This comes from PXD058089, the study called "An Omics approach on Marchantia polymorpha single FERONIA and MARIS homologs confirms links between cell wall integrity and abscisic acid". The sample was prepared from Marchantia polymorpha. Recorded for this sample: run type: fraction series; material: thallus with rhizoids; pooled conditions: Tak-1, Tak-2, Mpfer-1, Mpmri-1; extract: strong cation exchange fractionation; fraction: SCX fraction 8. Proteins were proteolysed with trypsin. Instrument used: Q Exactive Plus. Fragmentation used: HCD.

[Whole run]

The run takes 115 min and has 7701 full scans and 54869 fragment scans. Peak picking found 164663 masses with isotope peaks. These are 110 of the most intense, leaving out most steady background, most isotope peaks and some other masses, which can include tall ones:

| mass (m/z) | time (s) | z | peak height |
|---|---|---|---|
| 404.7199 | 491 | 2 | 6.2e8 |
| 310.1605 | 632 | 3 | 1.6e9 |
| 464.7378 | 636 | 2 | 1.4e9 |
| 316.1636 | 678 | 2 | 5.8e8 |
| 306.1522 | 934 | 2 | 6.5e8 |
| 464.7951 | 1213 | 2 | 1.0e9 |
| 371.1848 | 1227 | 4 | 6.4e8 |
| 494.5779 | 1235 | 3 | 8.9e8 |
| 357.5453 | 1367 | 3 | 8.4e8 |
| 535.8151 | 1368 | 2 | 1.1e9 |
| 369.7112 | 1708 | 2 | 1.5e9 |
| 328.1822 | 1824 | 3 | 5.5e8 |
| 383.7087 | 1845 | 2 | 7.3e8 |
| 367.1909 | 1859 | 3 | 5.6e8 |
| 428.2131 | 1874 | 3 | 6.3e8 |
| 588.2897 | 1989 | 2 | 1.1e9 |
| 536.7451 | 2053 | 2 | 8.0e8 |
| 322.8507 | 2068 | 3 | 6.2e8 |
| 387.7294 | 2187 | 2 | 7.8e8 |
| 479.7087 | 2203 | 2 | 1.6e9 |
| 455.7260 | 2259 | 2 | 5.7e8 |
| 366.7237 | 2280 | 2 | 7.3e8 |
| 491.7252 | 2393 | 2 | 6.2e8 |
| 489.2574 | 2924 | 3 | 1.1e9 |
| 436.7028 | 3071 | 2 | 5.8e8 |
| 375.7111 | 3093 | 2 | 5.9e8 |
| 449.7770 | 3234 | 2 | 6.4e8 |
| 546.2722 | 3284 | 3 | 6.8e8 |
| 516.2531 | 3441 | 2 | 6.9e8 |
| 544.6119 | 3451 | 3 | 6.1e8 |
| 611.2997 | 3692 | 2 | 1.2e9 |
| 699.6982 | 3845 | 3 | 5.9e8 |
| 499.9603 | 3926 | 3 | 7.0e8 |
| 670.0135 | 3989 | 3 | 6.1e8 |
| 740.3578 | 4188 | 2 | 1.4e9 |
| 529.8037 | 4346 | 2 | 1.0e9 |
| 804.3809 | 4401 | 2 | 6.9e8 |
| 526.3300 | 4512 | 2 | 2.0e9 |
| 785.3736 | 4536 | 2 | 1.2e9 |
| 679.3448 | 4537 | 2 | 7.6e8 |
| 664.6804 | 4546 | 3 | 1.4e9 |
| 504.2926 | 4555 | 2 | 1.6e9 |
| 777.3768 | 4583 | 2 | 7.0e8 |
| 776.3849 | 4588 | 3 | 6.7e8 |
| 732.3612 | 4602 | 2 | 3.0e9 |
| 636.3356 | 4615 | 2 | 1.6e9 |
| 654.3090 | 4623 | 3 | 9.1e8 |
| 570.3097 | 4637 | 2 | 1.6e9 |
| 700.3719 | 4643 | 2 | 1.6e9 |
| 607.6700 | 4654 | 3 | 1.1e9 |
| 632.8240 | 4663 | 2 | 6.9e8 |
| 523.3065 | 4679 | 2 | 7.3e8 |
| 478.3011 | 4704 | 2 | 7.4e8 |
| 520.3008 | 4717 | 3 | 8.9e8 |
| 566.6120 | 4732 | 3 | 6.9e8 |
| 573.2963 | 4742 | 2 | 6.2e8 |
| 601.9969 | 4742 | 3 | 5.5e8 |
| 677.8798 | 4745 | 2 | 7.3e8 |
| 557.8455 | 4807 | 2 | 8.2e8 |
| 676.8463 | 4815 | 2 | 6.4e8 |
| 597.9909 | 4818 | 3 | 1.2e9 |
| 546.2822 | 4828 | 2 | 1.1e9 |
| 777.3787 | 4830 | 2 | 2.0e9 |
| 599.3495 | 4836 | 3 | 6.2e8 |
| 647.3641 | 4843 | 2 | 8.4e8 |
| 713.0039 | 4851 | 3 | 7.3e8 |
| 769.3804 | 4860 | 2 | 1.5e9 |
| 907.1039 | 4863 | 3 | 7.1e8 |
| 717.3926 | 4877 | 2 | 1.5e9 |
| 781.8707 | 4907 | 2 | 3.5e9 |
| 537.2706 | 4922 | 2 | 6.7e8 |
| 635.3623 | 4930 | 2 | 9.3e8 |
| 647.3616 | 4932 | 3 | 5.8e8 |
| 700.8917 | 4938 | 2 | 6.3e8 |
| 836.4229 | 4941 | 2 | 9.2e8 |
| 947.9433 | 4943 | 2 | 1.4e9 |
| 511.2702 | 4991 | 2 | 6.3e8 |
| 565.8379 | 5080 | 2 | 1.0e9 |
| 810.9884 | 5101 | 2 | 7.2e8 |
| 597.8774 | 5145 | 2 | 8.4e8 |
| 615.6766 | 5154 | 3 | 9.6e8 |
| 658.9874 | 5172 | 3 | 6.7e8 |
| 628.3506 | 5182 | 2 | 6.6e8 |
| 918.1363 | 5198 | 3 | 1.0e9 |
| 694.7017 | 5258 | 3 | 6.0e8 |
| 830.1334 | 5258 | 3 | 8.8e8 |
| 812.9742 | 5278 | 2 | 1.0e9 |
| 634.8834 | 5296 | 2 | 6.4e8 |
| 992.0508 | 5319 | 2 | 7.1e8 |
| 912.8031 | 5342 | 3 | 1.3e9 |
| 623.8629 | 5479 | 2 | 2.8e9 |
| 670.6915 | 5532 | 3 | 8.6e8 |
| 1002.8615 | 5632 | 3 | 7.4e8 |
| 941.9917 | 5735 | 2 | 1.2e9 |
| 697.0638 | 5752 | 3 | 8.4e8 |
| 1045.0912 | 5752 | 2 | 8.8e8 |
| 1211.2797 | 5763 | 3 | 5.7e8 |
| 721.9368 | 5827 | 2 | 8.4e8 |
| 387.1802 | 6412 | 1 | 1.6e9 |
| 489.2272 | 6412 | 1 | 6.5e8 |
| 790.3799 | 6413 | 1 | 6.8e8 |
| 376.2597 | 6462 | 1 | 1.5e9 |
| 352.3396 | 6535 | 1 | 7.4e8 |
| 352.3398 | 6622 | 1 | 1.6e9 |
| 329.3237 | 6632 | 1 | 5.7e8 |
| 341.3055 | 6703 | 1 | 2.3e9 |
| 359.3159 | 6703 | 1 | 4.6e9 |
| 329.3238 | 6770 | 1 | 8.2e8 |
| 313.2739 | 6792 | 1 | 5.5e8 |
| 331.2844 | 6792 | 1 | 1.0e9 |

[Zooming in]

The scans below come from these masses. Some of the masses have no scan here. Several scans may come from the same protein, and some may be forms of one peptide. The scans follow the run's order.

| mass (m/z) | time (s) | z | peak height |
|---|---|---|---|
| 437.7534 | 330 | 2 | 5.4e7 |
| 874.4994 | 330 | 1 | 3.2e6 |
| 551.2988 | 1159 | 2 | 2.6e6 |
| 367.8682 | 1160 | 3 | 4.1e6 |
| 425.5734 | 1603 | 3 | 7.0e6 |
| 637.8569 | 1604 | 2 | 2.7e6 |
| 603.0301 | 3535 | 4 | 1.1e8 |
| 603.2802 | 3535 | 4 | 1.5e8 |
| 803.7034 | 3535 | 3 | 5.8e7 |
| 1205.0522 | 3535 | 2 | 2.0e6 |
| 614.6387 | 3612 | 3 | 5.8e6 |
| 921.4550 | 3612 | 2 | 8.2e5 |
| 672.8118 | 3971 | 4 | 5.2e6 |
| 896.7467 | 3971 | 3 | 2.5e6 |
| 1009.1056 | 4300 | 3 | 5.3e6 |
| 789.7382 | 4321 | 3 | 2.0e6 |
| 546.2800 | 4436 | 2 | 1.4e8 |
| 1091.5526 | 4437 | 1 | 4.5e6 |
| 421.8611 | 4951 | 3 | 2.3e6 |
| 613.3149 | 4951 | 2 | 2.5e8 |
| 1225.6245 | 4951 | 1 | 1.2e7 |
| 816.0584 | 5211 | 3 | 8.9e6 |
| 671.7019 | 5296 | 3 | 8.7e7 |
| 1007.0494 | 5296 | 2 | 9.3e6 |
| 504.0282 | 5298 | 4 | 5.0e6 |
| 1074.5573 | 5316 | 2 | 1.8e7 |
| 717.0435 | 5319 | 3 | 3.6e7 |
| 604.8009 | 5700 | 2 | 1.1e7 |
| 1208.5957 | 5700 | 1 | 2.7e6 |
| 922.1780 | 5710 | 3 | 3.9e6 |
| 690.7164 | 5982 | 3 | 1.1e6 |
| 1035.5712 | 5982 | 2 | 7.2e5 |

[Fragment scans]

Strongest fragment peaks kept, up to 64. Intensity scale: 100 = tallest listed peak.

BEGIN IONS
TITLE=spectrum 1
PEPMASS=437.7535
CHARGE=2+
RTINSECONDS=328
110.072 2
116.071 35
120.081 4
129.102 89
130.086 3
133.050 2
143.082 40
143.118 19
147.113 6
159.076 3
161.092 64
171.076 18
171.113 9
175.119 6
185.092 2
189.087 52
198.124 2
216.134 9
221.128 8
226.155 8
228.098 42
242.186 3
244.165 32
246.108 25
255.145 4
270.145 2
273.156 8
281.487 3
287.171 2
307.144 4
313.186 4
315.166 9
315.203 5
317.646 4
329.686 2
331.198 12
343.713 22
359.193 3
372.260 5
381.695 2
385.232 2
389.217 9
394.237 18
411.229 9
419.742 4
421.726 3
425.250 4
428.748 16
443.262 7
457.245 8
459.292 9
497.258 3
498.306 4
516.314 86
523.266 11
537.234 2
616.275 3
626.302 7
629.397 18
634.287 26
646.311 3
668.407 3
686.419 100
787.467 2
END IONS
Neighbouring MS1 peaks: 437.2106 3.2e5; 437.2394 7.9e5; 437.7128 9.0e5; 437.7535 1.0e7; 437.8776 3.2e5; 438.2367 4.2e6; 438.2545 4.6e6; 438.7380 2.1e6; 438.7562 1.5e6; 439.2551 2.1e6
Annotated peaks:
147.113	y1 +K
244.165	y2 +P
372.260	y3 +K
459.292	y4 +S
516.314	y5 +G
629.397	y6 +L
315.203	y6 2+
686.419	y7 +G
343.713	y7 2+
787.467	y8 +T
394.237	y8 2+
189.087	b2 +ST
246.108	b3 +G
359.193	b4 +L
129.102	y1-H2O
130.086	y1-NH3
226.155	y2-H2O
498.306	y5-H2O
668.407	y7-H2O
385.232	y8-H2O 2+
171.076	b2-H2O
228.098	b3-H2O
161.092	a2
331.198	a4
428.748	prec-H2O 2+
143.118	int(GL-CO)
159.076	int(TG)
171.113	int(GL)
198.124	int(SK-H2O)
216.134	int(SK)
255.145	int(GSK-H2O)
273.156	int(GSK)
313.186	int(SKP)
315.166	int(GLGS)
Leading candidate: STGLGSKPK - very strong

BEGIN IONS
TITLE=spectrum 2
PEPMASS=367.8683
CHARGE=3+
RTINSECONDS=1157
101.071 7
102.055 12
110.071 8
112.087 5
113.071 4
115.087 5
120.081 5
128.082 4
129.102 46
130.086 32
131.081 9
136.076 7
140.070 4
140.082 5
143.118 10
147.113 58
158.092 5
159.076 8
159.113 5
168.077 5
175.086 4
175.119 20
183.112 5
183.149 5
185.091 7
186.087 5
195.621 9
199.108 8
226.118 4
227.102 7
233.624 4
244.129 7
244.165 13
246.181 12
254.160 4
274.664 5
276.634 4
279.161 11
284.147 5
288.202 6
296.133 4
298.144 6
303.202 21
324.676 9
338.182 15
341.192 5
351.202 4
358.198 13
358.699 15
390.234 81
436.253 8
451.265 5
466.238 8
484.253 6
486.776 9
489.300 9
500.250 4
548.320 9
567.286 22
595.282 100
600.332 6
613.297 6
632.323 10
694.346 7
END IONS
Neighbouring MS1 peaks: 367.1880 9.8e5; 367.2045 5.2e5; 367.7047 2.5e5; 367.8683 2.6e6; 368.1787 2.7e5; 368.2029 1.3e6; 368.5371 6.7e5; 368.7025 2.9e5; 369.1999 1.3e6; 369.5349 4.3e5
Annotated peaks:
147.113	y1 +K
246.181	y2 +V
303.202	y3 +G
390.234	y4 +S
195.621	y4 2+
489.300	y5 +V
358.198	y7 2+ +PE
436.253	y8 2+ +R
486.776	y9 2+ +T
484.253	b4
613.297	b5 +E
129.102	y1-H2O
130.086	y1-NH3
600.332	y6-H2O
466.238	b4-H2O
233.624	b4-H2O 2+
595.282	b5-H2O
298.144	b5-H2O 2+
694.346	b6-H2O
102.055	a1
199.108	int(PE-CO)
226.118	int(VSG-H2O)
227.102	int(PE)
244.129	int(VSG)
254.160	int(RP)
112.087	imm R-NH3
Leading candidate: ETRPEVSGVK - very strong

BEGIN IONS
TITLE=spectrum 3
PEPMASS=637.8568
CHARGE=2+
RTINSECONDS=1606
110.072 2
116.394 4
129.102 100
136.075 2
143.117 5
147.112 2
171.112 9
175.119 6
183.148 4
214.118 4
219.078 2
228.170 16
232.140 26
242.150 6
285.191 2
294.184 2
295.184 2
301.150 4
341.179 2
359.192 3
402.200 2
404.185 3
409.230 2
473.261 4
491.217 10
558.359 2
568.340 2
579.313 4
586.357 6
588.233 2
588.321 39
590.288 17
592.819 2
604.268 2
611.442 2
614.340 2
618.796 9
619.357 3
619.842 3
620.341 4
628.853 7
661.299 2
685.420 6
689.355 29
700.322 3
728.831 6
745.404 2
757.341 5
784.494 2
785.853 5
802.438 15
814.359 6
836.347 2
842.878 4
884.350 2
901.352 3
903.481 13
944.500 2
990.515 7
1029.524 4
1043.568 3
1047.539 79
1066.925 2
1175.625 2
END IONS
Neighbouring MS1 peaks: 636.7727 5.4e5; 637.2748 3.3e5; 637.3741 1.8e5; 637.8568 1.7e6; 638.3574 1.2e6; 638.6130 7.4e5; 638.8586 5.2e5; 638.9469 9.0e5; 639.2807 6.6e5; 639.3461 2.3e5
Annotated peaks:
175.119	y1 +R
232.140	y2 +G
404.185	y4 +GD
491.217	y5 +S
590.288	y6 +V
689.355	y7 +V
802.438	y8 +I
903.481	y9 +T
990.515	y10 +S
1047.539	y11 +G
1175.625	y12 +K
588.321	y12 2+
228.170	b2 +VK
285.191	b3 +G
586.357	b6 +STI
685.420	b7 +V
784.494	b8 +V
1043.568	b11 +SGD
1029.524	y11-H2O
579.313	y12-H2O 2+
568.340	b6-H2O
558.359	a6
628.853	prec-H2O 2+
359.192	int(GSTI)
Leading candidate: VKGSTIVVSGDGR - very strong

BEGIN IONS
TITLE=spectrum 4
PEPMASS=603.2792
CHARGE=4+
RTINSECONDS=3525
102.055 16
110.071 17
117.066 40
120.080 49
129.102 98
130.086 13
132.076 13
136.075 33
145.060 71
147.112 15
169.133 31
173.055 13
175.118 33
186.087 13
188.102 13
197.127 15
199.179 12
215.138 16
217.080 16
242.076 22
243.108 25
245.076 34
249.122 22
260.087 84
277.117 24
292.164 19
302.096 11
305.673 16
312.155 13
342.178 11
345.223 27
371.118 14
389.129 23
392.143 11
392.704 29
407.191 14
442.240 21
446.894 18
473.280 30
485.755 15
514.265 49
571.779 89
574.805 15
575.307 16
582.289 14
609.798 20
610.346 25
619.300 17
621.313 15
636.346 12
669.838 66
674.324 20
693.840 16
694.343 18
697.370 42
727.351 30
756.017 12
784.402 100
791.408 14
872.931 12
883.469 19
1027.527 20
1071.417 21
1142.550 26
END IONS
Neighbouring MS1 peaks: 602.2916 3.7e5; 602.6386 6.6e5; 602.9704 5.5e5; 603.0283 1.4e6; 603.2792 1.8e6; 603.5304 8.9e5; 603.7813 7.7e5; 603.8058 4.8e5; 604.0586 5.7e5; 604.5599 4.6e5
Annotated peaks:
175.118	y1 +R
345.223	y3 +GI
473.280	y4 +Q
305.673	y5 2+ +H
697.370	y6 +S
784.402	y7 +S
392.704	y7 2+
883.469	y8 +V
442.240	y8 2+
485.755	y9 2+ +S
1027.527	y10 +G
514.265	y10 2+
1142.550	y11 +D
571.779	y11 2+
621.313	y12 2+ +V
669.838	y13 2+ +P
446.894	y13 3+
727.351	y14 2+ +D
872.931	y16 2+ +YK
582.289	y16 3+
674.324	y18 3+ +FE
145.060	b2 +SG
260.087	b3 +D
389.129	b4 +E
1071.417	b9
242.076	b3-H2O
371.118	b4-H2O
117.066	a2
169.133	int(PV-CO)
173.055	int(GD)
186.087	int(QG)
197.127	int(PV)
217.080	int(DE-CO)
245.076	int(DE)
249.122	int(EF-CO)
277.117	int(EF)
292.164	int(YK)
302.096	int(GDE)
312.155	int(DPV)
392.143	int(DEF)
407.191	int(YKD)
102.055	imm E
110.071	imm H
120.080	imm F
136.075	imm Y
Leading candidate: SGDEFEYKDPVDGSVSSHQGIR via the M+1 peak - very strong

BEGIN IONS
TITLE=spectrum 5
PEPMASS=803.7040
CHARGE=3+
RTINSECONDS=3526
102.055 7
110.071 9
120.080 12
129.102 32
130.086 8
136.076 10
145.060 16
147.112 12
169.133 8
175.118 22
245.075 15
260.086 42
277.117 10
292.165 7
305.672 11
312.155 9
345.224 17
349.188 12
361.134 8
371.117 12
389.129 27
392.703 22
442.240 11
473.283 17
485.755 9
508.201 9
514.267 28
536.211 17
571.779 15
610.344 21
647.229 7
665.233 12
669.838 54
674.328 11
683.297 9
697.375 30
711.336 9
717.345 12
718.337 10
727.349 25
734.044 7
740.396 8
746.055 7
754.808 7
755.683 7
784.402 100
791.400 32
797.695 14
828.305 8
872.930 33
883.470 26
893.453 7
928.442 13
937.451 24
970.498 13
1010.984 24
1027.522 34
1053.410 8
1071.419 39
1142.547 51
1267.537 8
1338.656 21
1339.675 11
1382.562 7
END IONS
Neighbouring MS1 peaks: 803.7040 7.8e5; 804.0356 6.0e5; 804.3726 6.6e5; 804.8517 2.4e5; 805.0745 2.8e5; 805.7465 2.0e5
Annotated peaks:
175.118	y1 +R
345.224	y3 +GI
473.283	y4 +Q
610.344	y5 +H
305.672	y5 2+
697.375	y6 +S
349.188	y6 2+
784.402	y7 +S
392.703	y7 2+
883.470	y8 +V
442.240	y8 2+
970.498	y9 +S
485.755	y9 2+
1027.522	y10 +G
514.267	y10 2+
1142.547	y11 +D
571.779	y11 2+
1338.656	y13 +PV
669.838	y13 2+
727.349	y14 2+ +D
791.400	y15 2+ +K
872.930	y16 2+ +Y
937.451	y17 2+ +E
1010.984	y18 2+ +F
755.683	y20 3+ +DE
145.060	b2 +SG
260.086	b3 +D
389.129	b4 +E
665.233	b6 +FE
828.305	b7 +Y
1071.419	b9 +KD
536.211	b9 2+
1267.537	b11 +PV
1382.562	b12 +D
718.337	y14-H2O 2+
928.442	y17-H2O 2+
371.117	b4-H2O
647.229	b6-H2O
1053.410	b9-H2O
754.808	b14-H2O 2+
361.134	a4
797.695	prec-H2O 3+
245.075	int(DE)
277.117	int(EF)
292.165	int(YK)
312.155	int(DPV)
102.055	imm E
110.071	imm H
120.080	imm F
136.076	imm Y
Leading candidate: SGDEFEYKDPVDGSVSSHQGIR - very strong

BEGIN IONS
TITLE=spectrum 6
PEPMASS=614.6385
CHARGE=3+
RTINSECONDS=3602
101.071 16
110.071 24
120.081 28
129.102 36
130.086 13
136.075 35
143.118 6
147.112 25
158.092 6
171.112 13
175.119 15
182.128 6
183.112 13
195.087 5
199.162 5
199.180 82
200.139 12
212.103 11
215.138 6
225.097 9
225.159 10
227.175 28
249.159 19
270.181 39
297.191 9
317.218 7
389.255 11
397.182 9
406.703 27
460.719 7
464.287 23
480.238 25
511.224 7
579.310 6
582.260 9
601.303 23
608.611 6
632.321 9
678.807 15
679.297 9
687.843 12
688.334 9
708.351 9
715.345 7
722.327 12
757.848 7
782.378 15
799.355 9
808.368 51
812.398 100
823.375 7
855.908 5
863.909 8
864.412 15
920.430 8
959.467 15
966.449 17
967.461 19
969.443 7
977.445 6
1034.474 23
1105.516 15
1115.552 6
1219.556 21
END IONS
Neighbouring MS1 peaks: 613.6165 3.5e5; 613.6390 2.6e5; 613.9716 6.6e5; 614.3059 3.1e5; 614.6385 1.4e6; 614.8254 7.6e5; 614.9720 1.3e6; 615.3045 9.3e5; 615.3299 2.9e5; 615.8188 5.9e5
Annotated peaks:
147.112	y1 +K
317.218	y3 +GI
464.287	y4 +F
579.310	y5 +D
708.351	y6 +E
823.375	y7 +D
920.430	y8 +P
460.719	y8 2+
977.445	y9 +G
1034.474	y10 +G
1105.516	y11 +A
1219.556	y12 +N
678.807	y13 2+ +H
722.327	y14 2+ +S
757.848	y15 2+ +A
808.368	y16 2+ +T
227.175	b2 +IL
129.102	y1-H2O
130.086	y1-NH3
799.355	y16-H2O 2+
855.908	y17-H2O 2+
199.180	a2
143.118	int(GI-CO)
171.112	int(GI)
212.103	int(GGP)
215.138	int(LT)
225.097	int(SH)
397.182	int(TASH)
110.071	imm H
120.081	imm F
Leading candidate: ILTASHNAGGPDEDFGIK - very strong

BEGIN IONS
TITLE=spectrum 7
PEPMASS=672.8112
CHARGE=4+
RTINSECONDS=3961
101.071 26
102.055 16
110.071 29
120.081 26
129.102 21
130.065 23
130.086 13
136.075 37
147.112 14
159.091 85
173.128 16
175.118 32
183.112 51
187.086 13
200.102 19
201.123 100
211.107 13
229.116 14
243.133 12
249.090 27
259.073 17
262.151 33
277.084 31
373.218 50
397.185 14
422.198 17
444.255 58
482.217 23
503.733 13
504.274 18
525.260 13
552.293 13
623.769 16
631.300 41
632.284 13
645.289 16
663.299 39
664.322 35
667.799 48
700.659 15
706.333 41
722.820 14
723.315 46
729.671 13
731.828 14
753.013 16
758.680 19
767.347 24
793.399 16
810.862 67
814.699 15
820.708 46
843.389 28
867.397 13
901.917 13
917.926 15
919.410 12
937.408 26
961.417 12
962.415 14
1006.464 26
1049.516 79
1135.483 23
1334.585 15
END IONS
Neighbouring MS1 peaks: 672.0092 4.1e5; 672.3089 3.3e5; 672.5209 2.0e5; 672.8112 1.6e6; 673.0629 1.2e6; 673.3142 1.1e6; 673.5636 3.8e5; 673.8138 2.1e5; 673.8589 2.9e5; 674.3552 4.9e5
Annotated peaks:
175.118	y1 +R
262.151	y2 +S
504.274	y4 +LE
706.333	y6 +SD
843.389	y7 +H
422.198	y7 2+
503.733	y8 2+ +Y
632.284	y10 2+ +QE
1334.585	y11 +A
667.799	y11 2+
731.828	y12 2+ +Q
767.347	y13 2+ +A
810.862	y14 2+ +S
867.397	y15 2+ +L
917.926	y16 2+ +T
700.659	y18 3+ +HQ
729.671	y19 3+ +S
758.680	y20 3+ +S
820.708	y21 3+ +W
229.116	b2 +EV
623.769	y10-NH3 2+
722.820	y12-H2O 2+
723.315	y12-NH3 2+
211.107	b2-H2O
397.185	b3-H2O
937.408	b8-H2O
102.055	a1
201.123	a2
200.102	int(AQ)
243.133	int(LE)
101.071	imm Q
110.071	imm H
136.075	imm Y
159.091	imm W
Leading candidate: EVWSSHQTLSAQAQEYHSDLESR - very strong

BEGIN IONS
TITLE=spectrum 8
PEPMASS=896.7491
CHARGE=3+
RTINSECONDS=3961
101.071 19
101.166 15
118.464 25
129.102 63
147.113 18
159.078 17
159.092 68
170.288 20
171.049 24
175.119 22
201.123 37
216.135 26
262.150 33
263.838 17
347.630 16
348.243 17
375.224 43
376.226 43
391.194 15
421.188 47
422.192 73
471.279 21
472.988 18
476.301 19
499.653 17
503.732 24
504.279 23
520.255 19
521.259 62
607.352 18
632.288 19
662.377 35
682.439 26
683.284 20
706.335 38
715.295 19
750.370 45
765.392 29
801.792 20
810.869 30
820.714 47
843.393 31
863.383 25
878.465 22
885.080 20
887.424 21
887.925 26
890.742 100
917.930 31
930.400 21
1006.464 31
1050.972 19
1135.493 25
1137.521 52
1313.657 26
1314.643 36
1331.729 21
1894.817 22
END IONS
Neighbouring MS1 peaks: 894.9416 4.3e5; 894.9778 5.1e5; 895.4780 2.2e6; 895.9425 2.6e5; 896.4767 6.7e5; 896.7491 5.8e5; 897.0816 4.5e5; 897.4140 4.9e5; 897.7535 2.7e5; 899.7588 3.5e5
The same neutral mass as scan 7, in a different charge state and at about the same time. Shared peaks include that scan's y4, y6, y7, y8 2+, y10 2+, y14 2+, y16 2+ and y21 3+.
Annotated peaks:
175.119	y1 +R
262.150	y2 +S
391.194	y3 +E
504.279	y4 +L
706.335	y6 +SD
843.393	y7 +H
1006.464	y8 +Y
503.732	y8 2+
1135.493	y9 +E
632.288	y10 2+ +Q
810.869	y14 2+
917.930	y16 2+ +TL
1137.521	y20 2+
820.714	y21 3+ +W
201.123	a2
890.742	prec-H2O 3+
101.071	imm Q
159.092	imm W
Leading candidate: EVWSSHQTLSAQAQEYHSDLESR - very strong

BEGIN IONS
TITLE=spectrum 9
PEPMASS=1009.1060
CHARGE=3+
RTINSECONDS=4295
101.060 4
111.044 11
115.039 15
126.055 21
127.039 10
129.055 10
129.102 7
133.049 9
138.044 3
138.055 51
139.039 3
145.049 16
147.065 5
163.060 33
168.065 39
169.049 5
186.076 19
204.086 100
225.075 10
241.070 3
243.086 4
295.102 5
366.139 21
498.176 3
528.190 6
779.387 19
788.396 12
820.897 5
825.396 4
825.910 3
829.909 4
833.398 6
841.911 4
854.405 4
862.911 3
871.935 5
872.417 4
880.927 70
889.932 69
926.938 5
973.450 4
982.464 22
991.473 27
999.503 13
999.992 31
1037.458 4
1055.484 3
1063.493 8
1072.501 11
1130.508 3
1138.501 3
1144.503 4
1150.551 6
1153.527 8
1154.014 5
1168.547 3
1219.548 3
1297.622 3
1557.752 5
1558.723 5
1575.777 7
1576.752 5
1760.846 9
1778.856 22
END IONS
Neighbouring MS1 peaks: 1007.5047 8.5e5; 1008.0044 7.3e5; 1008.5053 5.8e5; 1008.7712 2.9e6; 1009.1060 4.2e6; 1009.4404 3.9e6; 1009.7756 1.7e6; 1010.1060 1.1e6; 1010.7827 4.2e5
Annotated peaks: no assignments
Leading candidate: unknown

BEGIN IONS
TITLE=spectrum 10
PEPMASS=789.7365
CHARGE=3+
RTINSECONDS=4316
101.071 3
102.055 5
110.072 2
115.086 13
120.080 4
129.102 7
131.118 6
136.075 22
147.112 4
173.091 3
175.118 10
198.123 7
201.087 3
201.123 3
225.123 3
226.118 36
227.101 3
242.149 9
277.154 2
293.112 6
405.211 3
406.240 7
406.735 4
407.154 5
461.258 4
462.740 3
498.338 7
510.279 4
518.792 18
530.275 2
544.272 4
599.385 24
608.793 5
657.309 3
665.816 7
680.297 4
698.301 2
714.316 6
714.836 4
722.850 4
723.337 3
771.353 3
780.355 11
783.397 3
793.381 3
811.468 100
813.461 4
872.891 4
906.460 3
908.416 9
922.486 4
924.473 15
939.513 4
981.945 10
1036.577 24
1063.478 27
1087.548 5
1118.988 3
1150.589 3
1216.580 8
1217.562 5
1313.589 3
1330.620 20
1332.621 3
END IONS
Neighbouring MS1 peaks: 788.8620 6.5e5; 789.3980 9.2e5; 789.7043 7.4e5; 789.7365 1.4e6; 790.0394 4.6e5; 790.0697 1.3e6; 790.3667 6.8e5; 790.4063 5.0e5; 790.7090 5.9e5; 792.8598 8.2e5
Annotated peaks:
175.118	y1 +R
498.338	y4 +PLL
599.385	y5 +T
811.468	y7 +PD
406.240	y7 2+
939.513	y8 +Q
1036.577	y9 +P
518.792	y9 2+
698.301	b6
924.473	b8 +II
462.740	b8 2+
1087.548	b9 +Y
544.272	b9 2+
1216.580	b10 +E
608.793	b10 2+
1330.620	b11 +N
665.816	b11 2+
922.486	y8-NH3
461.258	y8-H2O 2+
510.279	y9-NH3 2+
226.118	b2-H2O
227.101	b2-NH3
680.297	b6-H2O
793.381	b7-H2O
906.460	b8-H2O
1313.589	b11-NH3
657.309	b11-NH3 2+
783.397	prec-H2O 3+
277.154	int(IY)
293.112	int(YE)
407.154	int(YEN)
101.071	imm Q
102.055	imm E
110.072	imm H
136.075	imm Y
Leading candidate: DKEHSTIIYENPQPDTPLLR via the M+1 peak - very strong

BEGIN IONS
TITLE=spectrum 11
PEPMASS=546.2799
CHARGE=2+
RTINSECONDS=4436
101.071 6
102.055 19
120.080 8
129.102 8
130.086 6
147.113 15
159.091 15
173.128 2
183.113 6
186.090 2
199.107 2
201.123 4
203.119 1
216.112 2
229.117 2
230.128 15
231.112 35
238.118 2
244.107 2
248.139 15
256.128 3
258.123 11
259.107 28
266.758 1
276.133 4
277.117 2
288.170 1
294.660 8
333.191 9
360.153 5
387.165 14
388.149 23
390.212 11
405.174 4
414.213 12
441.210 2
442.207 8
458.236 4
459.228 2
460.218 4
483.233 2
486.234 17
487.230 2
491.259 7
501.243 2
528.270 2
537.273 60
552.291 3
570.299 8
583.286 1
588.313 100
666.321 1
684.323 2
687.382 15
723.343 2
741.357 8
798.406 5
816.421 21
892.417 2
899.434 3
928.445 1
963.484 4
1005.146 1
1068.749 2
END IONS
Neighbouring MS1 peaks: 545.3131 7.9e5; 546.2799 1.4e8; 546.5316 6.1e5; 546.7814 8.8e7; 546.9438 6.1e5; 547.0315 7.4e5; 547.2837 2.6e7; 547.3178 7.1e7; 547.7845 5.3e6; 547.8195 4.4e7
Annotated peaks:
147.113	y1 +K
333.191	y2 +W
390.212	y3 +G
491.259	y4 +T
588.313	y5 +P
294.660	y5 2+
687.382	y6 +V
816.421	y7 +E
963.484	y8 +F
276.133	b2 +QF
405.174	b3 +E
129.102	y1-H2O
130.086	y1-NH3
570.299	y5-H2O
798.406	y7-H2O
258.123	b2-H2O
259.107	b2-NH3
387.165	b3-H2O
388.149	b3-NH3
486.234	b4-H2O
583.286	b5-H2O
741.357	b7-H2O
101.071	a1
248.139	a2
537.273	prec-H2O 2+
199.107	int(PT)
201.123	int(EV-CO)
216.112	int(GW-CO)
229.117	int(EV)
238.118	int(PTG-H2O)
244.107	int(GW)
256.128	int(PTG)
277.117	int(FE)
442.207	int(PTGW)
102.055	imm E
120.080	imm F
159.091	imm W
Leading candidate: QFEVPTGWK - very strong

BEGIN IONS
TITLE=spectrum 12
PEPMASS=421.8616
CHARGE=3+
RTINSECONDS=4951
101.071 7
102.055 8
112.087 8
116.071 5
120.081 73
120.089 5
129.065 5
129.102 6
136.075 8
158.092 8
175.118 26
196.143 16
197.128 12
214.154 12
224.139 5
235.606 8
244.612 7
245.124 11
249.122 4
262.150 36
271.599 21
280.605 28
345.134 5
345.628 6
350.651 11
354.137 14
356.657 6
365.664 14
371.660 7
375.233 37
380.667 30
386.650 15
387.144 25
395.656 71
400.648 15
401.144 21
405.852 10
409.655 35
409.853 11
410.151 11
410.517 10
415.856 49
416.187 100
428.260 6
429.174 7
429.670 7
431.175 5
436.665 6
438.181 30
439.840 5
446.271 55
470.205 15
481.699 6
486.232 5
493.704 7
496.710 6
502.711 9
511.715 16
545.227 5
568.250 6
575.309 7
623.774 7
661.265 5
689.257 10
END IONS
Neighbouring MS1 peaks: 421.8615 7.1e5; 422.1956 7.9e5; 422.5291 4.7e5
Annotated peaks:
175.118	y1 +R
262.150	y2 +S
375.233	y3 +I
446.271	y4 +A
575.309	y5 +E
438.181	y7 2+ +D(ca)F
511.715	y8 2+ +F
689.257	b5
158.092	y1-NH3
245.124	y2-NH3
428.260	y4-H2O
429.174	y7-H2O 2+
429.670	y7-NH3 2+
502.711	y8-H2O 2+
224.139	b2-H2O
101.071	a1
214.154	a2
661.265	a5
415.856	prec-H2O 3+
416.187	prec-NH3 3+
102.055	imm E
112.087	imm R-NH3
120.081	imm F
Leading candidate: QIFDFEAISR with a calcium ion in place of two protons (+37.947 Da) (unlocalised) - strong

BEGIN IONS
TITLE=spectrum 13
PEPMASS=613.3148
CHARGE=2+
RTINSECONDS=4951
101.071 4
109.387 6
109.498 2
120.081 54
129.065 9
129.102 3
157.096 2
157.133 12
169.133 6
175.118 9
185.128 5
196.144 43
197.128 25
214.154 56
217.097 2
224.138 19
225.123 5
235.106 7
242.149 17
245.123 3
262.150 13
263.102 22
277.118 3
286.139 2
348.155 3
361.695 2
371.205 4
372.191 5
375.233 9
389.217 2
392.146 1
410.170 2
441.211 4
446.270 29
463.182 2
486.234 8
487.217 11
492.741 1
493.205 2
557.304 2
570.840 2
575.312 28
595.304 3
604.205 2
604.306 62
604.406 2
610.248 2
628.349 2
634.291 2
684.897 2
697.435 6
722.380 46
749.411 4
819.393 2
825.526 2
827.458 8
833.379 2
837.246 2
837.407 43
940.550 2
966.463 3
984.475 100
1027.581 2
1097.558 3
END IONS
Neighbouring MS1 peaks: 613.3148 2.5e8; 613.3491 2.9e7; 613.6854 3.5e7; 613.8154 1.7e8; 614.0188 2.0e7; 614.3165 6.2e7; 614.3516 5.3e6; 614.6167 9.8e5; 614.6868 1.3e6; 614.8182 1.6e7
Compared with scan 12, this peptide measures about 37.95 Da lighter. Recurring here: that scan's y1, y2, y3, y4 and y5. Moved by the same mass, divided by the ion's charge: scan 12's y8 2+ to 492.741.
Annotated peaks:
175.118	y1 +R
262.150	y2 +S
375.233	y3 +I
446.270	y4 +A
575.312	y5 +E
722.380	y6 +F
361.695	y6 2+
837.407	y7 +D
984.475	y8 +F
492.741	y8 2+
1097.558	y9 +I
242.149	b2 +QI
389.217	b3 +F
245.123	y2-NH3
557.304	y5-H2O
819.393	y7-H2O
966.463	y8-H2O
224.138	b2-H2O
225.123	b2-NH3
371.205	b3-H2O
372.191	b3-NH3
486.234	b4-H2O
487.217	b4-NH3
634.291	b5-NH3
833.379	b7-H2O
101.071	a1
214.154	a2
604.306	prec-H2O 2+
235.106	int(FD-CO)
263.102	int(FD)
277.118	int(FE)
348.155	int(FEA)
392.146	int(DFE)
410.170	int(FDF)
463.182	int(DFEA)
120.081	imm F
Leading candidate: QIFDFEAISR - very strong
Probable co-eluting peptide: ALGVELDLSDKPVGLGVR, charge 3, m/z 613.35; its peaks: b2 185.128, y7 697.435, y8 825.526, y9 940.550, y10 1027.581

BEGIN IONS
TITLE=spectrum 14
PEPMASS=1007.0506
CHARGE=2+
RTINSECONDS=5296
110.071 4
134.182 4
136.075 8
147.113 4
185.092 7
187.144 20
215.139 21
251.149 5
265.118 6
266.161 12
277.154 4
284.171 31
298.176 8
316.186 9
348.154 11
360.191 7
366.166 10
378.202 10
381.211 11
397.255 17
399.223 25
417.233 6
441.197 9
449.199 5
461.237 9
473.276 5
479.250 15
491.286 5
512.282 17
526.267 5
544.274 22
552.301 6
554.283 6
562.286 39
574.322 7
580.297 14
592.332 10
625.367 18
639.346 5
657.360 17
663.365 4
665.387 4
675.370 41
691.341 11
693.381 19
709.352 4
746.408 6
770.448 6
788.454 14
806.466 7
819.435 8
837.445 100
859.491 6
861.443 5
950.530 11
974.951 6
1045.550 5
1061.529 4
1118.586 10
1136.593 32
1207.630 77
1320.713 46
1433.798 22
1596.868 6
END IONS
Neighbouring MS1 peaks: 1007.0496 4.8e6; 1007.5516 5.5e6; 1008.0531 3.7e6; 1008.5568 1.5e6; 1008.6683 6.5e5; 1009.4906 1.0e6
Annotated peaks:
147.113	y1 +K
284.171	y2 +H
397.255	y3 +I
512.282	y4 +D
625.367	y5 +I
837.445	y7 +PD
950.530	y8 +I
1136.593	y10 +EG
1207.630	y11 +A
1320.713	y12 +I
1433.798	y13 +L
1596.868	y14 +Y
215.139	b2 +TI
316.186	b3 +T
417.233	b4 +T
580.297	b5 +Y
693.381	b6 +L
806.466	b7 +I
266.161	y2-H2O
819.435	y7-H2O
1118.586	y10-H2O
298.176	b3-H2O
399.223	b4-H2O
562.286	b5-H2O
675.370	b6-H2O
788.454	b7-H2O
859.491	b8-H2O
1045.550	b10-H2O
187.144	a2
552.301	a5
665.387	a6
251.149	int(IH)
265.118	int(TY)
277.154	int(YL)
348.154	int(TTY-H2O)
360.191	int(TYL-H2O)
366.166	int(TTY)
378.202	int(TYL)
441.197	int(PDID)
479.250	int(ITTY)
491.286	int(TYLI)
554.283	int(PDIDI)
691.341	int(PDIDIH)
110.071	imm H
136.075	imm Y
Leading candidate: TITTYLIAEGIPDIDIHK - very strong

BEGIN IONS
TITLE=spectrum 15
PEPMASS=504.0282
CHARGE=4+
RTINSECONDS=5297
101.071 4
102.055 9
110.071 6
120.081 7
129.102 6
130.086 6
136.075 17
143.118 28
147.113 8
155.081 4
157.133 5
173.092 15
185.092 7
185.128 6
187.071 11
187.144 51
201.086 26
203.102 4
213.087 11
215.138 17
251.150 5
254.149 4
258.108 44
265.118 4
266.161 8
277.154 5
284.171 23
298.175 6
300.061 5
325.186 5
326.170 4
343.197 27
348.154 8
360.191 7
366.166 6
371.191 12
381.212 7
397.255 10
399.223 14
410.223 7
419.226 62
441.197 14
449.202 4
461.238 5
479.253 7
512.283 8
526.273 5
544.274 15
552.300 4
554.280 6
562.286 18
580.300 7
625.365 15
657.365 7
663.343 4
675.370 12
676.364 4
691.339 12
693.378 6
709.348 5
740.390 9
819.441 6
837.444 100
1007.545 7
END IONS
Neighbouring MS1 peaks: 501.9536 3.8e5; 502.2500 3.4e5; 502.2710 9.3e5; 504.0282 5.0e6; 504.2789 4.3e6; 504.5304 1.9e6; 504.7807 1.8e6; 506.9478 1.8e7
Same neutral mass as scan 14, in a different charge state and at about the same time. The peaks in common include scan 14's b5, b6, y1, y2, y3, y4, y5 and y7.
Annotated peaks:
147.113	y1 +K
284.171	y2 +H
397.255	y3 +I
512.283	y4 +D
625.365	y5 +I
740.390	y6 +D
837.444	y7 +P
419.226	y7 2+
1007.545	y9 +GI
215.138	b2 +TI
580.300	b5 +TTY
693.378	b6 +L
129.102	y1-H2O
130.086	y1-NH3
266.161	y2-H2O
819.441	y7-H2O
410.223	y7-H2O 2+
298.175	b3-H2O
399.223	b4-H2O
562.286	b5-H2O
675.370	b6-H2O
187.144	a2
552.300	a5
157.133	int(IA-CO)
173.092	int(AE-CO)
185.092	int(PD-CO)
185.128	int(IA)
187.071	int(EG)
201.086	int(AE)
203.102	int(TT)
213.087	int(PD)
251.150	int(IH)
258.108	int(AEG)
265.118	int(TY)
277.154	int(YL)
326.170	int(IPD)
348.154	int(TTY-H2O)
366.166	int(TTY)
371.191	int(IAEG)
441.197	int(PDID)
554.280	int(PDIDI)
691.339	int(PDIDIH)
102.055	imm E
110.071	imm H
136.075	imm Y
Leading candidate: TITTYLIAEGIPDIDIHK - very strong

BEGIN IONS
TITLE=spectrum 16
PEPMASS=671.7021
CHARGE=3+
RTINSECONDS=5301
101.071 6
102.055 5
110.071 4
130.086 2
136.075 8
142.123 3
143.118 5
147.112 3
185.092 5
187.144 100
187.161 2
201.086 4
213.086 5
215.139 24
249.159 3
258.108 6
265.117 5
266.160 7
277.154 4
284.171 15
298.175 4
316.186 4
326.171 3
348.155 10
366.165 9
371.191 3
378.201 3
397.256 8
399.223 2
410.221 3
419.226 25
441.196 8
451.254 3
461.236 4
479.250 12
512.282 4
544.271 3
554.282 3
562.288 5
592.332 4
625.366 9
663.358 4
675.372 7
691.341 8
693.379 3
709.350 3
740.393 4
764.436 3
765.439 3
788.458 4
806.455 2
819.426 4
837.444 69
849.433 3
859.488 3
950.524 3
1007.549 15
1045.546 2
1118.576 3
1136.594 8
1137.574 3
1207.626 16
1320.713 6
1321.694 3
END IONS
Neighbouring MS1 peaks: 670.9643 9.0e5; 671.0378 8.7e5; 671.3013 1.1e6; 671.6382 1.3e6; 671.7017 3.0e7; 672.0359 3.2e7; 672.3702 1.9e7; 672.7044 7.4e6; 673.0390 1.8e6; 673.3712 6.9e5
Same neutral mass as scan 15, in a different charge state and at about the same time. Shared peaks include that scan's y2, y3, y4, y5, y6, y7, y7 2+ and y9.
Annotated peaks:
147.112	y1 +K
284.171	y2 +H
397.256	y3 +I
512.282	y4 +D
625.366	y5 +I
740.393	y6 +D
837.444	y7 +P
419.226	y7 2+
950.524	y8 +I
1007.549	y9 +G
1136.594	y10 +E
1207.626	y11 +A
1320.713	y12 +I
215.139	b2 +TI
316.186	b3 +T
693.379	b6 +TYL
130.086	y1-NH3
266.160	y2-H2O
410.221	y7-H2O 2+
1118.576	y10-H2O
298.175	b3-H2O
399.223	b4-H2O
562.288	b5-H2O
675.372	b6-H2O
788.458	b7-H2O
859.488	b8-H2O
1045.546	b10-H2O
187.144	a2
185.092	int(PD-CO)
201.086	int(AE)
213.086	int(PD)
249.159	int(YL-CO)
258.108	int(AEG)
265.117	int(TY)
277.154	int(YL)
326.171	int(IPD)
348.155	int(TTY-H2O)
366.165	int(TTY)
371.191	int(IAEG)
378.201	int(TYL)
441.196	int(PDID)
479.250	int(ITTY)
554.282	int(PDIDI)
691.341	int(PDIDIH)
102.055	imm E
110.071	imm H
136.075	imm Y
Leading candidate: TITTYLIAEGIPDIDIHK - very strong

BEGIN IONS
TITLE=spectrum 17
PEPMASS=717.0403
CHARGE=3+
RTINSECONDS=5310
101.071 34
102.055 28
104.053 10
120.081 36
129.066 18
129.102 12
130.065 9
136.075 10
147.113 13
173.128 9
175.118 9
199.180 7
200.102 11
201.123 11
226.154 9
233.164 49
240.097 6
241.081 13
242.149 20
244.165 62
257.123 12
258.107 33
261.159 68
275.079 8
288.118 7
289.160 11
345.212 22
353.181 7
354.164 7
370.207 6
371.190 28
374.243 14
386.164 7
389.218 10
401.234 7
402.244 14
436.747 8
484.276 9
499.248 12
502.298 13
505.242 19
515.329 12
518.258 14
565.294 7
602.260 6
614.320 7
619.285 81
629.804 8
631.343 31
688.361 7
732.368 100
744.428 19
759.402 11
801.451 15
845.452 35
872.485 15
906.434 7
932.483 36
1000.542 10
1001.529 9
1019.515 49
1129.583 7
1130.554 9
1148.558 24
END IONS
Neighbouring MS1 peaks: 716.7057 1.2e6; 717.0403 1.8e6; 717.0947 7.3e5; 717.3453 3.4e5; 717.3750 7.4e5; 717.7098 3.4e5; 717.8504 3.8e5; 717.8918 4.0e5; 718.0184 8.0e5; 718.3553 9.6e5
Annotated peaks:
147.113	y1 +K
244.165	y2 +P
345.212	y3 +T
505.242	y4 +C(cam)
619.285	y5 +N
732.368	y6 +L
845.452	y7 +L
932.483	y8 +S
1019.515	y9 +S
1148.558	y10 +E
261.159	b2 +IF
374.243	b3 +L
502.298	b4 +Q
631.343	b5 +E
744.428	b6 +L
801.451	b7 +G
872.485	b8 +A
1000.542	b9 +Q
1129.583	b10 +E
129.102	y1-H2O
226.154	y2-H2O
602.260	y5-NH3
1130.554	y10-H2O
629.804	y11-H2O 2+
614.320	b5-NH3
233.164	a2
129.066	int(GA)
173.128	int(SL-CO)
200.102	int(AQ)
201.123	int(SL)
240.097	int(QE-H2O)
242.149	int(LQ)
257.123	int(GAQ)
258.107	int(QE)
275.079	int(NC(cam))
353.181	int(LQE-H2O)
370.207	int(LGAQ)
371.190	int(LQE)
386.164	int(GAQE)
389.218	int(FLQ)
484.276	int(LQEL)
518.258	int(FLQE)
101.071	imm Q
102.055	imm E
120.081	imm F
Leading candidate: IFLQELGAQESSLLNC(cam)TPK via the M+1 peak - very strong

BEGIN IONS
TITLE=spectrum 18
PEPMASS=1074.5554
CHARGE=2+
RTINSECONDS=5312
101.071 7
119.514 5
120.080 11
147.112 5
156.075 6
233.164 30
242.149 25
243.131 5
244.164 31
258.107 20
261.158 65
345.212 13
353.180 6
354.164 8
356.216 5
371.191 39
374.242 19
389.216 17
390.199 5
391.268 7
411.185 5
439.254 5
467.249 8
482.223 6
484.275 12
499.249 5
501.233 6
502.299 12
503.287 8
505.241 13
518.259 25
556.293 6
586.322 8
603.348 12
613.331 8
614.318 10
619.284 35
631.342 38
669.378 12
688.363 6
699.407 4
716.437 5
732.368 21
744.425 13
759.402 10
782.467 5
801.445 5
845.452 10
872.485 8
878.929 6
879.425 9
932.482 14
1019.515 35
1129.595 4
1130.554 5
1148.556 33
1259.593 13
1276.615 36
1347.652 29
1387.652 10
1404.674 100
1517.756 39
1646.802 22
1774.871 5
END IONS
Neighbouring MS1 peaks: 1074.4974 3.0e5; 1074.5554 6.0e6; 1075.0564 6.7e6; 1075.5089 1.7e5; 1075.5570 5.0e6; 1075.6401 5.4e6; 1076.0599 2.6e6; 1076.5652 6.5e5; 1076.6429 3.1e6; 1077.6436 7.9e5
Annotated peaks:
147.112	y1 +K
244.164	y2 +P
345.212	y3 +T
505.241	y4 +C(cam)
619.284	y5 +N
732.368	y6 +L
845.452	y7 +L
932.482	y8 +S
1019.515	y9 +S
1148.556	y10 +E
1276.615	y11 +Q
1347.652	y12 +A
1404.674	y13 +G
1517.756	y14 +L
1646.802	y15 +E
1774.871	y16 +Q
261.158	b2 +IF
374.242	b3 +L
502.299	b4 +Q
631.342	b5 +E
744.425	b6 +L
801.445	b7 +G
872.485	b8 +A
1130.554	y10-H2O
1259.593	y11-NH3
1387.652	y13-NH3
878.929	y16-H2O 2+
879.425	y16-NH3 2+
613.331	b5-H2O
614.318	b5-NH3
233.164	a2
603.348	a5
242.149	int(LQ)
243.131	int(EL)
258.107	int(QE)
353.180	int(LQE-H2O)
371.191	int(LQE)
389.216	int(FLQ)
484.275	int(LQEL)
518.259	int(FLQE)
101.071	imm Q
120.080	imm F
Leading candidate: IFLQELGAQESSLLNC(cam)TPK - very strong

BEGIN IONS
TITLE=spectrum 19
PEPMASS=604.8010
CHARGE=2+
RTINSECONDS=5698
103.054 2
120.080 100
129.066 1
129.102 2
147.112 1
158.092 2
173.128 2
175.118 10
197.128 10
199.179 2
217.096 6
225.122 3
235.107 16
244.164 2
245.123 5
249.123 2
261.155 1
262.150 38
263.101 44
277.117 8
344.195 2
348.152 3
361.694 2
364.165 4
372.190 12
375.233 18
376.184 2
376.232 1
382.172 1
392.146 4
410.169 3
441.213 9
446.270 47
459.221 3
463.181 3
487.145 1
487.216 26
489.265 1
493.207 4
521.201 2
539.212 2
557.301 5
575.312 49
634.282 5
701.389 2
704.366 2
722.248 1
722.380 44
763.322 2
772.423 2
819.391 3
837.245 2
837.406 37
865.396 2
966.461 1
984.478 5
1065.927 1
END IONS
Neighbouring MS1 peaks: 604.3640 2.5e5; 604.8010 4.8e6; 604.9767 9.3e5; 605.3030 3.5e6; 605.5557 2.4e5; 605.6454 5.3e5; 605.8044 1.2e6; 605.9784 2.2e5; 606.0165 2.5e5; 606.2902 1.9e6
Compared with scan 13, this peptide measures about 17.03 Da lighter. The peaks in common include scan 13's y2, y3, y4, y5, y6, y6 2+, y7 and y8. Shifted by that mass: scan 13's b2 to 225.122, b3 to 372.190.
Annotated peaks:
175.118	y1 +R
262.150	y2 +S
375.233	y3 +I
446.270	y4 +A
575.312	y5 +E
722.380	y6 +F
361.694	y6 2+
837.406	y7 +D
984.478	y8 +F
225.122	b2 +(pyro)-QI
372.190	b3 +F
487.216	b4 +D
634.282	b5 +F
763.322	b6 +E
158.092	y1-NH3
245.123	y2-NH3
557.301	y5-H2O
704.366	y6-H2O
819.391	y7-H2O
966.461	y8-H2O
197.128	a2
344.195	a3
459.221	a4
235.107	int(FD-CO)
249.123	int(FE-CO)
263.101	int(FD)
277.117	int(FE)
348.152	int(FEA)
376.184	int(IFD)
392.146	int(DFE)
410.169	int(FDF)
463.181	int(DFEA)
539.212	int(FDFE)
120.080	imm F
Leading candidate: (pyro)-QIFDFEAISR - very strong

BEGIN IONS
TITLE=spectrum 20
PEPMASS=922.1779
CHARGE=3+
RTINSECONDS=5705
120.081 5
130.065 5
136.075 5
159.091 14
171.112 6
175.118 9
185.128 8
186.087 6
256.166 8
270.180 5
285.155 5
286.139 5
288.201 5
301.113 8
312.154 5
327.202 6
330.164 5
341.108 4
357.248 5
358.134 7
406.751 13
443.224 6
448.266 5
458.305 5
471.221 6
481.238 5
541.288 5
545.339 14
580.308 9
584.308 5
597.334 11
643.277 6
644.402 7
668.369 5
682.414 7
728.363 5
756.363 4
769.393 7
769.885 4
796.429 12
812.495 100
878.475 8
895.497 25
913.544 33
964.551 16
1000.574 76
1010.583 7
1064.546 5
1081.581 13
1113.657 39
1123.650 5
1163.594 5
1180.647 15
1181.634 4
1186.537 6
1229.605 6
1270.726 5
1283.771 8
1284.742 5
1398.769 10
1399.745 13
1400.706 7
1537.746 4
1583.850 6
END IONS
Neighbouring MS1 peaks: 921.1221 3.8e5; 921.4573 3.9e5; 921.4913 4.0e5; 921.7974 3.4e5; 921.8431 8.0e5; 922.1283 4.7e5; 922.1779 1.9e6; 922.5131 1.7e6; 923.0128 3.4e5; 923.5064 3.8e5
Annotated peaks:
175.118	y1 +R
288.201	y2 +I
458.305	y4 +GI
545.339	y5 +S
644.402	y6 +V
812.495	y8 +PA
406.751	y8 2+
913.544	y9 +T
1000.574	y10 +S
1113.657	y11 +L
1283.771	y13 +GL
1583.850	y16 +GQD
185.128	b2 +IA
256.166	b3 +A
327.202	b4 +A
597.334	b7 +NGV
668.369	b8 +A
796.429	b9 +Q
895.497	b10 +V
1081.581	b11 +W
1180.647	b12 +V
448.266	y9-H2O 2+
481.238	b6-NH3
580.308	b7-NH3
878.475	b10-NH3
1064.546	b11-NH3
171.112	int(VA)
186.087	int(AN)
285.155	int(VGQ)
286.139	int(DGL)
301.113	int(GQD)
358.134	int(GQDG)
159.091	imm W
Leading candidate: IAAANGVAQVWVGQDGLLSTPAVSGIIR via the M+1 peak - very strong

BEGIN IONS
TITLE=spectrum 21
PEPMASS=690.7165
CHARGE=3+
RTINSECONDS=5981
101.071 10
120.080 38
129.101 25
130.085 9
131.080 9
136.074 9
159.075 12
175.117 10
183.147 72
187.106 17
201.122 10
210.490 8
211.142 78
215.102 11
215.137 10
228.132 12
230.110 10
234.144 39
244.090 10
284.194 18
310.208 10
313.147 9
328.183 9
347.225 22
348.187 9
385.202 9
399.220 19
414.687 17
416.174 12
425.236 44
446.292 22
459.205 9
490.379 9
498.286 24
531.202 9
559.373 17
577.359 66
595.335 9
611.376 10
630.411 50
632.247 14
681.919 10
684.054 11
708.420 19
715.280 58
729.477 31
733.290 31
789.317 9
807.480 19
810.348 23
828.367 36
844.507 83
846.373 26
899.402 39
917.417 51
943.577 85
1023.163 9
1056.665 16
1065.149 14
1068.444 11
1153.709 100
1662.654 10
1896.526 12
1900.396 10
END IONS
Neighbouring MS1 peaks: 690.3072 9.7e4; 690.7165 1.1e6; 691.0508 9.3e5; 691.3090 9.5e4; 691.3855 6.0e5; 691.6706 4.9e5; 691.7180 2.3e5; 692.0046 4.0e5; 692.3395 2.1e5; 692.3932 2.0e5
Annotated peaks:
234.144	y2 +SK
347.225	y3 +L
446.292	y4 +V
559.373	y5 +L
630.411	y6 +A
729.477	y7 +V
844.507	y8 +D
943.577	y9 +V
1056.665	y10 +L
1153.709	y11 +P
577.359	y11 2+
159.075	b2 +TG
230.110	b3 +A
416.174	b5 +DA
632.247	b7 +SE
733.290	b8 +T
846.373	b9 +L
917.417	b10 +A
129.101	y1-H2O
130.085	y1-NH3
215.137	y4-NH3 2+
715.280	b8-H2O
828.367	b9-H2O
899.402	b10-H2O
131.080	a2
183.147	int(PL-CO)
187.106	int(VD-CO)
201.122	int(LS)
211.142	int(PL)
215.102	int(VD)
244.090	int(GAD)
284.194	int(VAL)
310.208	int(PLV)
328.183	int(LVD)
385.202	int(VDVA)
399.220	int(DVAL)
425.236	int(PLVD)
595.335	int(PLVDVA)
Leading candidate: TGADASETLAPLVDVALVLSK - very strong

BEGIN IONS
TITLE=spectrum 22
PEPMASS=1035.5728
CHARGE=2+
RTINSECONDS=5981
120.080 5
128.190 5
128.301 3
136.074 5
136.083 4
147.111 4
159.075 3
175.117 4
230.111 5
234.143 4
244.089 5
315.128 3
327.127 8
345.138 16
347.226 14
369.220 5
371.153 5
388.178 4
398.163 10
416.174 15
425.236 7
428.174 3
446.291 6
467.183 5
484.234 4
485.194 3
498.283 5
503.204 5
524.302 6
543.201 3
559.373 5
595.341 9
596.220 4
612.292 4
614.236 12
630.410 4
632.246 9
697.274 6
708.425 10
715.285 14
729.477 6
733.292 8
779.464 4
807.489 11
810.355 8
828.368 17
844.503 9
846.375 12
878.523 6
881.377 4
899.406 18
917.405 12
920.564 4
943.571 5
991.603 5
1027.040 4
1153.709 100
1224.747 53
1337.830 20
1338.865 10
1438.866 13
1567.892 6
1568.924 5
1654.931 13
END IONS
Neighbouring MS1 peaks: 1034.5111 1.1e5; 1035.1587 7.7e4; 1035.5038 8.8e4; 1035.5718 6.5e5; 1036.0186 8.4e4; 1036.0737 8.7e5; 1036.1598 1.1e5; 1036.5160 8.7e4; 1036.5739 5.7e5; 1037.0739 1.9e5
The same neutral mass as scan 21, at another charge and at about the same time. The peaks in common include that scan's y3, y4, y5, y6, y7, y8, y9 and y11.
Annotated peaks:
147.111	y1 +K
234.143	y2 +S
347.226	y3 +L
446.291	y4 +V
559.373	y5 +L
630.410	y6 +A
729.477	y7 +V
844.503	y8 +D
943.571	y9 +V
1153.709	y11 +PL
1224.747	y12 +A
1337.830	y13 +L
1438.866	y14 +T
1567.892	y15 +E
1654.931	y16 +S
159.075	b2 +TG
230.111	b3 +A
345.138	b4 +D
416.174	b5 +A
503.204	b6 +S
632.246	b7 +E
733.292	b8 +T
846.375	b9 +L
917.405	b10 +A
327.127	b4-H2O
398.163	b5-H2O
485.194	b6-H2O
614.236	b7-H2O
715.285	b8-H2O
828.368	b9-H2O
899.406	b10-H2O
388.178	a5
1027.040	prec-NH3 2+
244.089	int(GAD)
315.128	int(GADA)
425.236	int(PLVD)
524.302	int(PLVDV)
595.341	int(PLVDVA)
Leading candidate: TGADASETLAPLVDVALVLSK - very strong

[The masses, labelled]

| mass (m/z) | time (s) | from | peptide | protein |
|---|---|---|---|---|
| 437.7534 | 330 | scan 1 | STGLGSKPK | HIG1 domain-containing protein (A0AAF6APB3) |
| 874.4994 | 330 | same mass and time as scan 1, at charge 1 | STGLGSKPK | HIG1 domain-containing protein (A0AAF6APB3) |
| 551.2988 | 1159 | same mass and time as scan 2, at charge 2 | ETRPEVSGVK | phosphoglucomutase (alpha-D-glucose-1,6-bisphosphate-dependent) (A0A176WDE1) |
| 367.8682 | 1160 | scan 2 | ETRPEVSGVK | phosphoglucomutase (alpha-D-glucose-1,6-bisphosphate-dependent) (A0A176WDE1) |
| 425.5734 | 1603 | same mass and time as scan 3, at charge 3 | VKGSTIVVSGDGR | phosphoglucomutase (alpha-D-glucose-1,6-bisphosphate-dependent) (A0A176WDE1) |
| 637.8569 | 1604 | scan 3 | VKGSTIVVSGDGR | phosphoglucomutase (alpha-D-glucose-1,6-bisphosphate-dependent) (A0A176WDE1) |
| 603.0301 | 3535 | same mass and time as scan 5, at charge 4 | SGDEFEYKDPVDGSVSSHQGIR | phosphoglucomutase (alpha-D-glucose-1,6-bisphosphate-dependent) (A0A176WDE1) |
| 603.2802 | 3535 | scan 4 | SGDEFEYKDPVDGSVSSHQGIR via the M+1 peak | phosphoglucomutase (alpha-D-glucose-1,6-bisphosphate-dependent) (A0A176WDE1) |
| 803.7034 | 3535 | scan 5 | SGDEFEYKDPVDGSVSSHQGIR | phosphoglucomutase (alpha-D-glucose-1,6-bisphosphate-dependent) (A0A176WDE1) |
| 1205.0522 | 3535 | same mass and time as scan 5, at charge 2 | SGDEFEYKDPVDGSVSSHQGIR | phosphoglucomutase (alpha-D-glucose-1,6-bisphosphate-dependent) (A0A176WDE1) |
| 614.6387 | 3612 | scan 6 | ILTASHNAGGPDEDFGIK | phosphoglucomutase (alpha-D-glucose-1,6-bisphosphate-dependent) (A0A176WDE1) |
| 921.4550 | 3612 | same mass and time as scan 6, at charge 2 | ILTASHNAGGPDEDFGIK | phosphoglucomutase (alpha-D-glucose-1,6-bisphosphate-dependent) (A0A176WDE1) |
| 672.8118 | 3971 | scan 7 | EVWSSHQTLSAQAQEYHSDLESR | HIG1 domain-containing protein (A0AAF6APB3) |
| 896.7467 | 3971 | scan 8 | EVWSSHQTLSAQAQEYHSDLESR | HIG1 domain-containing protein (A0AAF6APB3) |
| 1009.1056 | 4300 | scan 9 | unassigned | - |
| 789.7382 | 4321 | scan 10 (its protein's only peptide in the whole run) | DKEHSTIIYENPQPDTPLLR via the M+1 peak | Uncharacterized protein (A0A176WT26) (rests on one peptide) |
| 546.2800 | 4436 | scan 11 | QFEVPTGWK | phosphoglucomutase (alpha-D-glucose-1,6-bisphosphate-dependent) (A0A176WDE1) |
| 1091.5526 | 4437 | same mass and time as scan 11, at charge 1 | QFEVPTGWK | phosphoglucomutase (alpha-D-glucose-1,6-bisphosphate-dependent) (A0A176WDE1) |
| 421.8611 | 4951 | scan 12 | QIFDFEAISR, carrying a calcium ion in place of two protons (+37.947 Da) at an undetermined site | phosphoglucomutase (alpha-D-glucose-1,6-bisphosphate-dependent) (A0A176WDE1) |
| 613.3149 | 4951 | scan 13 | QIFDFEAISR | phosphoglucomutase (alpha-D-glucose-1,6-bisphosphate-dependent) (A0A176WDE1) |
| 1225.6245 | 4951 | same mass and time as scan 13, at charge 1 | QIFDFEAISR | phosphoglucomutase (alpha-D-glucose-1,6-bisphosphate-dependent) (A0A176WDE1) |
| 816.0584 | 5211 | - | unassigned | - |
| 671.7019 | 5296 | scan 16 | TITTYLIAEGIPDIDIHK | phosphoglucomutase (alpha-D-glucose-1,6-bisphosphate-dependent) (A0A176WDE1) |
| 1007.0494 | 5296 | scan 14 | TITTYLIAEGIPDIDIHK | phosphoglucomutase (alpha-D-glucose-1,6-bisphosphate-dependent) (A0A176WDE1) |
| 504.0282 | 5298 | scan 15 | TITTYLIAEGIPDIDIHK | phosphoglucomutase (alpha-D-glucose-1,6-bisphosphate-dependent) (A0A176WDE1) |
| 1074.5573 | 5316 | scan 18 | IFLQELGAQESSLLNC(cam)TPK | phosphoglucomutase (alpha-D-glucose-1,6-bisphosphate-dependent) (A0A176WDE1) |
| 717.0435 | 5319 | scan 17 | IFLQELGAQESSLLNC(cam)TPK via the M+1 peak | phosphoglucomutase (alpha-D-glucose-1,6-bisphosphate-dependent) (A0A176WDE1) |
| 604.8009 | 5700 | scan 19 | (pyro)-QIFDFEAISR | phosphoglucomutase (alpha-D-glucose-1,6-bisphosphate-dependent) (A0A176WDE1) |
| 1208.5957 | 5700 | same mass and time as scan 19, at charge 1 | (pyro)-QIFDFEAISR | phosphoglucomutase (alpha-D-glucose-1,6-bisphosphate-dependent) (A0A176WDE1) |
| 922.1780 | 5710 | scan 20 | IAAANGVAQVWVGQDGLLSTPAVSGIIR via the M+1 peak | phosphoglucomutase (alpha-D-glucose-1,6-bisphosphate-dependent) (A0A176WDE1) |
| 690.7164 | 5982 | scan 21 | TGADASETLAPLVDVALVLSK | phosphoglucomutase (alpha-D-glucose-1,6-bisphosphate-dependent) (A0A176WDE1) |
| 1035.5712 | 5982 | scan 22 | TGADASETLAPLVDVALVLSK | phosphoglucomutase (alpha-D-glucose-1,6-bisphosphate-dependent) (A0A176WDE1) |

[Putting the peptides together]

- Scans 1, 7 and 8: 2 peptides of HIG1 domain-containing protein (Mp_1g12260, A0AAF6APB3). These scans cover residues 27-49 and 56-64 of its 67 residues.
- Scans 2, 3, 4, 5, 6, 11, 12, 13, 14, 15, 16, 17, 18, 19, 20, 21 and 22: 10 peptides of phosphoglucomutase (alpha-D-glucose-1,6-bisphosphate-dependent) (AXG93_2956s1270, A0A176WDE1). These scans cover residues 160-172, 185-212, 227-244, 267-284, 314-323, 348-366, 469-477, 587-618 and 655-675 of its 689 residues.